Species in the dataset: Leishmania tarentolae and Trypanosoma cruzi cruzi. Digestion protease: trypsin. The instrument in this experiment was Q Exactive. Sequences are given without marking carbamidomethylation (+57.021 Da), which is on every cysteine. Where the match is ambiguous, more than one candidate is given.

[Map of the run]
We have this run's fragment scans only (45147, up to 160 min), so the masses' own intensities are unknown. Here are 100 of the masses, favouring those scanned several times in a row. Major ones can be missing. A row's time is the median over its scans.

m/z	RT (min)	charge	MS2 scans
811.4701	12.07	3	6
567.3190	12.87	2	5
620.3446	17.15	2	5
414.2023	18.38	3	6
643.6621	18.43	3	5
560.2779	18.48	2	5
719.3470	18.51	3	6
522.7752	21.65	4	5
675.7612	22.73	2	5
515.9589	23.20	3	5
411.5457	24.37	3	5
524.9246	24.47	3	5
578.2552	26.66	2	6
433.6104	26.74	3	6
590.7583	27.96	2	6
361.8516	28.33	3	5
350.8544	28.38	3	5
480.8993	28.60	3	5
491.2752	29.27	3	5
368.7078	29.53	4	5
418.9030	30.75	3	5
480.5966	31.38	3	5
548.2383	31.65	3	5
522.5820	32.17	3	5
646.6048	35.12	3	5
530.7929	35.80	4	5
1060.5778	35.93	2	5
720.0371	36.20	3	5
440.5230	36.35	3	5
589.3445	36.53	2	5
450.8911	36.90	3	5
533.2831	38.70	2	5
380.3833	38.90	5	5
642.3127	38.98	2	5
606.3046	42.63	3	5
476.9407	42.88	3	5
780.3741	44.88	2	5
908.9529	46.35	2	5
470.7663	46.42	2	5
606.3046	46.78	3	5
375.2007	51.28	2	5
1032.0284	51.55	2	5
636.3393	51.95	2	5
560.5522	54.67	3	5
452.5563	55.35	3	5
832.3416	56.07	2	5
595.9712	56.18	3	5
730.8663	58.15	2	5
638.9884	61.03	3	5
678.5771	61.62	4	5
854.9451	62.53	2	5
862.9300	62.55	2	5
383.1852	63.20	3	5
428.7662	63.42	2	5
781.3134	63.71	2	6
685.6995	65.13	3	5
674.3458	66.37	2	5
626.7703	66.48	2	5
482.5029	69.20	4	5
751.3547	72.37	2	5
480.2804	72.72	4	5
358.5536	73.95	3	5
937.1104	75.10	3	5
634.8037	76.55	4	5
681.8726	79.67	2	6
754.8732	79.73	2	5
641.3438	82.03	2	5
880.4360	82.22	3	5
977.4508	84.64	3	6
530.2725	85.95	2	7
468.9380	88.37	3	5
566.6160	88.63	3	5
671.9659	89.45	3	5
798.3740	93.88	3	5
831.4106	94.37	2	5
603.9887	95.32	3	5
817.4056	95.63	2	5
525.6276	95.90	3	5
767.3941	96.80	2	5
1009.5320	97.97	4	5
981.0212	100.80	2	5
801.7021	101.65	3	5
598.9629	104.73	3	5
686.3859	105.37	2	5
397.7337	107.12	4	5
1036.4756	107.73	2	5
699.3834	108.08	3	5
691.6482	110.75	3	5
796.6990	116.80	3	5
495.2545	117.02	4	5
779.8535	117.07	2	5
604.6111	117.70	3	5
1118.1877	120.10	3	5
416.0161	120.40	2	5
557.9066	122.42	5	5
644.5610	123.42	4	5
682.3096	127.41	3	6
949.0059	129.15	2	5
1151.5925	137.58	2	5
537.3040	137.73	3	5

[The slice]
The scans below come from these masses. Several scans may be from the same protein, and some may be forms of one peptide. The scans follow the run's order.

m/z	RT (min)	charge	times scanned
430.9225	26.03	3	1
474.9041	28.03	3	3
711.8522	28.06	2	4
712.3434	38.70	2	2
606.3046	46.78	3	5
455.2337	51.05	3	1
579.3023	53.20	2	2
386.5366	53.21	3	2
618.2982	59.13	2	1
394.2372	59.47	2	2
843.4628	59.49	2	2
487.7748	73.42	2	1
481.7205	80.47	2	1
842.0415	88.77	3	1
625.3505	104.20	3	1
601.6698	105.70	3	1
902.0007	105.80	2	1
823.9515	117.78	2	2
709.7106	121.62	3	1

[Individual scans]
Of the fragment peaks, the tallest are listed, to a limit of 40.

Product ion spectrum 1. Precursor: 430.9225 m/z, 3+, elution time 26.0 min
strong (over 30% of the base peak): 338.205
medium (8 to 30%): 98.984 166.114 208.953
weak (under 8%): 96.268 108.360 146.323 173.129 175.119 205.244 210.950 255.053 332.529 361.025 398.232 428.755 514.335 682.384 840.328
Peak annotations: none made
Ranking: none found

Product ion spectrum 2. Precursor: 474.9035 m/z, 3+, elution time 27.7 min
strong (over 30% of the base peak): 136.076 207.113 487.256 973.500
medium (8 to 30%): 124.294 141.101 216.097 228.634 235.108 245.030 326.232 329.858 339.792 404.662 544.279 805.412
Peak annotations: y7+ 805.412, y9+ 973.500, y9++ 487.256, y10++ 544.279, b2+ 235.108, a2+ 207.113, int TN 216.097, imm Y 136.076
Ranking:
  YATNPANTSKAER (good)
Source protein: Uncharacterized protein (ECC02_008616, A0A7J6XVE9, Trypanosoma cruzi)

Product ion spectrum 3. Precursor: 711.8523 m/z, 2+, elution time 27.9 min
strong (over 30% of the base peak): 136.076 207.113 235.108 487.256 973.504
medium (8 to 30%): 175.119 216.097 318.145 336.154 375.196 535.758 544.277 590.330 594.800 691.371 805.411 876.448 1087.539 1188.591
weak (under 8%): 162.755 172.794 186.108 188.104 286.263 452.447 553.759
The same neutral mass as scan 2, in a different charge state and at about the same time. The peaks in common include scan 2's b2+, y7+, y9+, y9++ and y10++.
Peak annotations: y1+ 175.119, y3+ 375.196, y5+ 590.330, y6+ 691.371, y7+ 805.411, y8+ 876.448, y9+ 973.504, y9++ 487.256, y10+ 1087.539, y10++ 544.277, y11+ 1188.591, y11++ 594.800, b2+ 235.108, b3+ 336.154, y10-NH3++ 535.758, b3-H2O+ 318.145, a2+ 207.113, int TN-CO 188.104, int TN 216.097, imm Y 136.076
Ranking:
  YATNPANTSKAER (firm)
Source protein: Uncharacterized protein (ECC02_008616, A0A7J6XVE9, Trypanosoma cruzi)

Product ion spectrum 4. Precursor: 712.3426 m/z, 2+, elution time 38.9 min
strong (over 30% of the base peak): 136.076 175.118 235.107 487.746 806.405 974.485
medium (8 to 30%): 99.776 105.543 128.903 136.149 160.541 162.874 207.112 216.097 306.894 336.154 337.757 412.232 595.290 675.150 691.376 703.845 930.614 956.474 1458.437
Compared with scan 3, the neutral mass is about 0.98 Da heavier. Shared peaks include scan 3's b2+, b3+, y1+ and y6+. Shifted by that mass, divided by the ion's charge: scan 3's y9+ to 974.485, y9++ to 487.746, y11++ to 595.290.
Peak annotations: y1+ 175.118, y6+ 691.376, y9+ 974.485, y9++ 487.746, y11++ 595.290, b2+ 235.107, b3+ 336.154, y9-H2O+ 956.474, a2+ 207.112, int TN 216.097, imm Y 136.076
Ranking:
  YATNPAN[+0.9840]TSKAER (firm)
Source protein: Uncharacterized protein (ECC02_008616, A0A7J6XVE9, Trypanosoma cruzi)

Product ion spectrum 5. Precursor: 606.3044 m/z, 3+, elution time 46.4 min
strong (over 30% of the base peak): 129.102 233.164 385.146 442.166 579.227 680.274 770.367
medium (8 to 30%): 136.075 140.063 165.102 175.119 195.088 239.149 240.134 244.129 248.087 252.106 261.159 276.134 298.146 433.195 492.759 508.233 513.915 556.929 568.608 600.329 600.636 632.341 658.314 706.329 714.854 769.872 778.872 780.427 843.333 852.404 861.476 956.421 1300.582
Peak annotations: y2+ 248.087, y3+ 385.146, y4+ 442.166, y5+ 579.227, y6+ 680.274, y7+ 843.333, y8+ 956.421, y11+ 1300.582, y12++ 714.854, y13++ 778.872, y14++ 852.404, y14+++ 568.608, b2+ 261.159, b5+ 632.341, b7+ 861.476, y12-NH3++ 706.329, y13-H2O++ 769.872, y13-NH3++ 770.367, a2+ 233.164, parent-NH3+++ 600.636, int HG 195.088, int KD 244.129, int HN 252.106, int FQ 276.134, int THGH 433.195, imm Y 136.075
Ranking:
  IFQKDKTLYTHGHND (firm)
Source protein: Uncharacterized protein (ECC02_008616, A0A7J6XVE9, Trypanosoma cruzi)

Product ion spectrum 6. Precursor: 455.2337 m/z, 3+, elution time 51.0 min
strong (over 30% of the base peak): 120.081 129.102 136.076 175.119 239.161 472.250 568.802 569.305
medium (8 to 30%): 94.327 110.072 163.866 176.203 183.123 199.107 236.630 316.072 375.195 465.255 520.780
Peak annotations: y1+ 175.119, y3+ 375.195, y4+ 472.250, y4++ 236.630, imm Y 136.076
Ranking:
  KLAEYTADPAER (good)
Source protein: Uncharacterized protein (C3747_313g20, A0A2V2VAN6, Trypanosoma cruzi)

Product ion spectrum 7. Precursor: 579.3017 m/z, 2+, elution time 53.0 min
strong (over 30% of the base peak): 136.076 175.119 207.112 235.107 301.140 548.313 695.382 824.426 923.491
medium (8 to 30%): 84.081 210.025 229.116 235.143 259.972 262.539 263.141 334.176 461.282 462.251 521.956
Peak annotations: y1+ 175.119, y4+ 461.282, y5+ 548.313, y6+ 695.382, y7+ 824.426, y8+ 923.491, y8++ 462.251, b2+ 235.107, b3+ 334.176, a2+ 207.112, int VE 229.116, int YV-CO 235.143, int YV 263.141, imm K-NH3 84.081, imm Y 136.076
Ranking:
  AYVEFSASKR (firm)
Source protein: Uncharacterized protein (ECC02_008616, A0A7J6XVE9, Trypanosoma cruzi)

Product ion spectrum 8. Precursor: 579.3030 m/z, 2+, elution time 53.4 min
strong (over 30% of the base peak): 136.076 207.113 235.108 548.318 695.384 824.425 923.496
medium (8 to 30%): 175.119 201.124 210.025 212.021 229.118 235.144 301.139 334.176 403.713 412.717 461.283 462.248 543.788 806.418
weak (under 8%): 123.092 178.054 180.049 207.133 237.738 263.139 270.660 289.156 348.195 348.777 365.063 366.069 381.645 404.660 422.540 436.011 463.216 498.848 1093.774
The same precursor as scan 7 and at about the same time. Shared peaks include that scan's b3+, y1+, y4+, y5+, y6+, y7+, y8+ and y8++.
Peak annotations: y1+ 175.119, y4+ 461.283, y5+ 548.318, y6+ 695.384, y6++ 348.195, y7+ 824.425, y7++ 412.717, y8+ 923.496, y8++ 462.248, y9++ 543.788, b2+ 235.108, b3+ 334.176, b4+ 463.216, y7-H2O+ 806.418, y7-H2O++ 403.713, a2+ 207.113, int VE-CO 201.124, int VE 229.118, int YV-CO 235.144, int YV 263.139, imm Y 136.076
Ranking:
  AYVEFSASKR (firm)
Source protein: Uncharacterized protein (ECC02_008616, A0A7J6XVE9, Trypanosoma cruzi)

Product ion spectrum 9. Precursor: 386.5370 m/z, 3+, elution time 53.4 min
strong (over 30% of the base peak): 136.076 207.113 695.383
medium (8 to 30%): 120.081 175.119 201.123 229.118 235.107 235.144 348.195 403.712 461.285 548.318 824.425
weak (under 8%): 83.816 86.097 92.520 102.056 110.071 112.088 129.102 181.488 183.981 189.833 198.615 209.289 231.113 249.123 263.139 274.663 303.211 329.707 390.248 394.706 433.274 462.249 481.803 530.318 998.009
The same neutral mass as scan 7, in a different charge state and at about the same time. Recurring here: scan 7's b2+, y1+, y4+, y5+, y6+, y7+ and y8++.
Peak annotations: y1+ 175.119, y2+ 303.211, y3+ 390.248, y4+ 461.285, y5+ 548.318, y5++ 274.663, y6+ 695.383, y6++ 348.195, y7+ 824.425, y8++ 462.249, b2+ 235.107, y7-H2O++ 403.712, a2+ 207.113, int VE-CO 201.123, int VE 229.118, int YV-CO 235.144, int YV 263.139, imm E 102.056, imm R-NH3 112.088, imm F 120.081, imm Y 136.076
Ranking:
  AYVEFSASKR (firm)
Source protein: Uncharacterized protein (ECC02_008616, A0A7J6XVE9, Trypanosoma cruzi)

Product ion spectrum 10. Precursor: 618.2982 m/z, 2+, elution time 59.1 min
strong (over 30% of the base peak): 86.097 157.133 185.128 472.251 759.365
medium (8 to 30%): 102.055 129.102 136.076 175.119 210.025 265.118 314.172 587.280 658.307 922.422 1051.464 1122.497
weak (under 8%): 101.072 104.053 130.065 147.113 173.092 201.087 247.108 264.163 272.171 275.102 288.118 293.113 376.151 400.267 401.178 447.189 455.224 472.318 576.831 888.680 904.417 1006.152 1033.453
Peak annotations: y1+ 175.119, y4+ 472.251, y5+ 587.280, y6+ 658.307, y7+ 759.365, y8+ 922.422, y9+ 1051.464, y10+ 1122.497, b2+ 185.128, b3+ 314.172, y4-NH3+ 455.224, y8-H2O+ 904.417, y9-H2O+ 1033.453, a2+ 157.133, int TA 173.092, int AE 201.087, int YT-H2O 247.108, int YT 265.118, int EY-H2O 275.102, int TAD 288.118, int EY 293.113, imm L/I 86.097, imm E 102.055, imm Y 136.076
Ranking:
  LAEYTADPAER (firm)
Source protein: Uncharacterized protein (C3747_313g20, A0A2V2VAN6, Trypanosoma cruzi)

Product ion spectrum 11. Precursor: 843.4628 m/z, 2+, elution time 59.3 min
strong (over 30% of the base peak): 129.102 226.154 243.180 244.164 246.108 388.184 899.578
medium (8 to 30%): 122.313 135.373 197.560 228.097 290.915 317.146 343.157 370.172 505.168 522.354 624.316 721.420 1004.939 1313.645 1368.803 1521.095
Peak annotations: none made
Ranking: no confident match

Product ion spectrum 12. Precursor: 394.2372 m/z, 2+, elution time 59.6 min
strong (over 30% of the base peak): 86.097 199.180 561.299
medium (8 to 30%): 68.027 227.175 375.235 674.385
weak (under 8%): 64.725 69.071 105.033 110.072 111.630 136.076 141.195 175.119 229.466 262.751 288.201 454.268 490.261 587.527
Peak annotations: y1+ 175.119, y2+ 288.201, y3+ 375.235, y4+ 490.261, y5+ 561.299, y6+ 674.385, b2+ 227.175, a2+ 199.180, imm L/I 86.097
Ranking:
  ILADSLR (firm)
Source protein: Uncharacterized protein (ECC02_008616, A0A7J6XVE9, Trypanosoma cruzi)

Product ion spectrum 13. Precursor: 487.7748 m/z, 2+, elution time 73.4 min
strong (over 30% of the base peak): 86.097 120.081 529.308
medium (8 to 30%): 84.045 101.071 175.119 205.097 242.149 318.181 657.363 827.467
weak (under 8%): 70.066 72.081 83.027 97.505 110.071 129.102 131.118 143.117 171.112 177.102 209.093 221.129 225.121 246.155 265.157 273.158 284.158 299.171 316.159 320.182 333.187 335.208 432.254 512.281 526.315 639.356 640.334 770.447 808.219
Peak annotations: y1+ 175.119, y2+ 246.155, y3+ 333.187, y4+ 432.254, y5+ 529.308, y5++ 265.157, y6+ 657.363, y7+ 770.447, y8+ 827.467, b2+ 205.097, b3+ 318.181, y3-NH3+ 316.159, y5-NH3+ 512.281, y6-H2O+ 639.356, y6-NH3+ 640.334, y6-H2O++ 320.182, a2+ 177.102, int GL-CO 143.117, int GL 171.112, int LQ 242.149, int PVS 284.158, int GLQ 299.171, imm P 70.066, imm V 72.081, imm Q-NH3 84.045, imm L/I 86.097, imm Q 101.071, imm F 120.081
Ranking:
  FGLQPVSAR (firm)
Source protein: Uncharacterized protein (C3747_313g20, A0A2V2VAN6, Trypanosoma cruzi)

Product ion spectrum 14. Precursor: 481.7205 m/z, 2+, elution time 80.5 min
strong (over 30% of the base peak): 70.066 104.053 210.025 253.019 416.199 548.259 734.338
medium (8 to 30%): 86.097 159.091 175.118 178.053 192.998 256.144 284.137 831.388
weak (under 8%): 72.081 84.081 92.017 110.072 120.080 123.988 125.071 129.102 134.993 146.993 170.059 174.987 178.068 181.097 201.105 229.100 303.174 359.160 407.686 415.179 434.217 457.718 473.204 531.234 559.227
Peak annotations: y1+ 175.118, y2+ 303.174, y3+ 434.217, y4+ 548.259, y5+ 734.338, y6+ 831.388, y6++ 416.199, b2+ 229.100, b3+ 415.179, y4-NH3+ 531.234, y5-NH3++ 359.160, y6-NH3++ 407.686, a2+ 201.105, parent-NH3++ 473.204, int PW-CO 256.144, int PW 284.137, imm P 70.066, imm M 104.053, imm W 159.091
Ranking:
  MPWNMQR (firm)
Source protein: Uncharacterized protein (C3747_313g20, A0A2V2VAN6, Trypanosoma cruzi)

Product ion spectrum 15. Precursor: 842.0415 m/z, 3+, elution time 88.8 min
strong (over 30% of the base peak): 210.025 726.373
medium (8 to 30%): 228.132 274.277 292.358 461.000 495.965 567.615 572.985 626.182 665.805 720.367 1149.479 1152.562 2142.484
Peak annotations: none made
Ranking: unassigned

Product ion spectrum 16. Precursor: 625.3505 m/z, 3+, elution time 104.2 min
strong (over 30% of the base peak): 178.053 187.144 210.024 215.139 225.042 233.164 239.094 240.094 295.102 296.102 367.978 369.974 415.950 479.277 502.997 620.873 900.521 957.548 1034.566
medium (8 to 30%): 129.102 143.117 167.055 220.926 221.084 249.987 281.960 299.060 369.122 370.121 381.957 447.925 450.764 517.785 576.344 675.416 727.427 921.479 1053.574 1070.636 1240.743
Peak annotations: y5+ 576.344, y6+ 675.416, y8+ 900.521, y8++ 450.764, y9+ 957.548, y9++ 479.277, y10+ 1070.636, y12+ 1240.743, y12++ 620.873, y14++ 727.427, b10-H2O+ 1053.574, a2+ 233.164
Ranking:
  LFCNVGLLGPQVTTKAR (good)
Source protein: Uncharacterized protein (ECC02_008616, A0A7J6XVE9, Trypanosoma cruzi)

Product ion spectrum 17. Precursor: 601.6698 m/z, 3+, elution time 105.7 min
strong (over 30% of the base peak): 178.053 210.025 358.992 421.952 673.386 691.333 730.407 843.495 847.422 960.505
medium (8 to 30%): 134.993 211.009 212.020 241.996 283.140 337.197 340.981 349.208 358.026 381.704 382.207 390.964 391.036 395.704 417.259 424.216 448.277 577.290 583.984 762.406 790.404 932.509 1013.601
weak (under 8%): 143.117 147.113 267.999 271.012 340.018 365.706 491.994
Peak annotations: y1+ 147.113, y3+ 349.208, y4+ 448.277, y6+ 673.386, y6++ 337.197, y7+ 730.407, y7++ 365.706, y8+ 843.495, y10+ 1013.601, b3+ 417.259, b4+ 577.290, b5+ 691.333, b6+ 790.404, b6++ 395.704, b7+ 847.422, b7++ 424.216, b8+ 960.505, a6+ 762.406, a8+ 932.509, int GPQ 283.140, int GPQV 382.207
Ranking:
  RLFCNVGLLGPQVTTK (firm)
Source protein: Uncharacterized protein (ECC02_008616, A0A7J6XVE9, Trypanosoma cruzi)

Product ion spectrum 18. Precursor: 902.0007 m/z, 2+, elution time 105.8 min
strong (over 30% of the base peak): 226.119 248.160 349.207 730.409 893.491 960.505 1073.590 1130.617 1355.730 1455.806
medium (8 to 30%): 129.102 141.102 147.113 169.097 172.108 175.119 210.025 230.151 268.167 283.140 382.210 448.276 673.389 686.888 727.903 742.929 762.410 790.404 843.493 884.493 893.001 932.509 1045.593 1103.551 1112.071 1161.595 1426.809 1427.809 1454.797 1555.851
The same neutral mass as scan 17, at another charge and at about the same time. Recurring here: that scan's b6+, b8+, y1+, y3+, y4+, y6+, y7+ and y8+.
Peak annotations: y1+ 147.113, y2+ 248.160, y3+ 349.207, y4+ 448.276, y6+ 673.389, y7+ 730.409, y8+ 843.493, b6+ 790.404, b8+ 960.505, b9+ 1073.590, b10+ 1130.617, b12+ 1355.730, b13+ 1454.797, b13++ 727.903, b14+ 1555.851, y1-H2O+ 129.102, y2-H2O+ 230.151, a6+ 762.410, a8+ 932.509, a9+ 1045.593, parent-H2O++ 893.001, parent-NH3++ 893.491, int PQ 226.119, int LGP 268.167, int GPQ 283.140, int GPQV 382.210, b13+ iso1 1455.806
Ranking:
  RLFCNVGLLGPQVTTK (firm)
Source protein: Uncharacterized protein (ECC02_008616, A0A7J6XVE9, Trypanosoma cruzi)

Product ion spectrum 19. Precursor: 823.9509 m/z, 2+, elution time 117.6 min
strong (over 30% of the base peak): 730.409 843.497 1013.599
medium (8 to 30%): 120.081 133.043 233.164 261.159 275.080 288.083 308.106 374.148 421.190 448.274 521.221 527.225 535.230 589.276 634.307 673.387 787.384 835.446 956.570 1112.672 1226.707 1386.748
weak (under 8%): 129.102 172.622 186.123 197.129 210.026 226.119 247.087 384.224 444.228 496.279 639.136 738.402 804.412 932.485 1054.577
Compared with scan 18, this peptide measures about 156.10 Da lighter. Recurring here: that scan's y4+, y6+, y7+ and y8+. Shifted by that mass: scan 18's b6+ to 634.307 (b5+ here), b8+ to 804.412 (b7+ here).
Peak annotations: y4+ 448.274, y6+ 673.387, y7+ 730.409, y8+ 843.497, y9+ 956.570, y10+ 1013.599, y11+ 1112.672, y12+ 1226.707, y13+ 1386.748, b2+ 261.159, b3+ 421.190, b4+ 535.230, b5+ 634.307, b7+ 804.412, y1-H2O+ 129.102, b7-NH3+ 787.384, a2+ 233.164, int PQ 226.119, int CN-CO 247.087, int CN 275.080, int FC 308.106, int CNV 374.148, int NVGL 384.224, int FCNV 521.221, imm F 120.081, imm C(cam) 133.043
Ranking:
  LFCNVGLLGPQVTTK (firm)
Source protein: Uncharacterized protein (ECC02_008616, A0A7J6XVE9, Trypanosoma cruzi)

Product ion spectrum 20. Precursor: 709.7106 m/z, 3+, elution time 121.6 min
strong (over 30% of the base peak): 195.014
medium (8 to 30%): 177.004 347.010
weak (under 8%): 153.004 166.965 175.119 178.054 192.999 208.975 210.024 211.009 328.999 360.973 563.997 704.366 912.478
Peak annotations: y1+ 175.119, y15++ 912.478
Ranking:
  FRPFDRVEKDGVYVLMR (tentative)
Source protein: Uncharacterized protein (ECC02_008616, A0A7J6XVE9, Trypanosoma cruzi), if the peptide is right

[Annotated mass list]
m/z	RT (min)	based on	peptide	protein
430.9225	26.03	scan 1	not assigned	-
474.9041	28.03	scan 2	YATNPANTSKAER	Uncharacterized protein (A0A7J6XVE9)
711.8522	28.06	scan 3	YATNPANTSKAER	Uncharacterized protein (A0A7J6XVE9)
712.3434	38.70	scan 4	YATNPAN[+0.9840]TSKAER	Uncharacterized protein (A0A7J6XVE9)
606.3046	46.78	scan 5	IFQKDKTLYTHGHND	Uncharacterized protein (A0A7J6XVE9)
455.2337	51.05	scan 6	KLAEYTADPAER	Uncharacterized protein (A0A2V2VAN6)
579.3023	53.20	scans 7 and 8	AYVEFSASKR	Uncharacterized protein (A0A7J6XVE9)
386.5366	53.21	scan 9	AYVEFSASKR	Uncharacterized protein (A0A7J6XVE9)
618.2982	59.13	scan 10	LAEYTADPAER	Uncharacterized protein (A0A2V2VAN6)
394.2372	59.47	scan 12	ILADSLR	Uncharacterized protein (A0A7J6XVE9)
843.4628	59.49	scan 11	not assigned	-
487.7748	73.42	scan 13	FGLQPVSAR	Uncharacterized protein (A0A2V2VAN6)
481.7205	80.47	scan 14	MPWNMQR	Uncharacterized protein (A0A2V2VAN6)
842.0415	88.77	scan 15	not assigned	-
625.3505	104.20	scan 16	LFCNVGLLGPQVTTKAR	Uncharacterized protein (A0A7J6XVE9)
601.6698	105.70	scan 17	RLFCNVGLLGPQVTTK	Uncharacterized protein (A0A7J6XVE9)
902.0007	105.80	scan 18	RLFCNVGLLGPQVTTK	Uncharacterized protein (A0A7J6XVE9)
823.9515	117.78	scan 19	LFCNVGLLGPQVTTK	Uncharacterized protein (A0A7J6XVE9)
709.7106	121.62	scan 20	FRPFDRVEKDGVYVLMR (uncertain)	Uncharacterized protein (A0A7J6XVE9), if the peptide is right

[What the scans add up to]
- Scans 2, 3, 4, 5, 7, 8, 9, 12, 16, 17, 18 and 19: 7 peptides of Uncharacterized protein (ECC02_008616, A0A7J6XVE9, Trypanosoma cruzi). These scans cover residues 132-148, 191-208 and 214-241 of its 241 residues. Scan 20 may belong here too.
- Scans 6, 10, 13 and 14: 4 peptides of Uncharacterized protein (C3747_313g20, A0A2V2VAN6, Trypanosoma cruzi). These scans cover residues 257-268 and 289-304 of its 310 residues.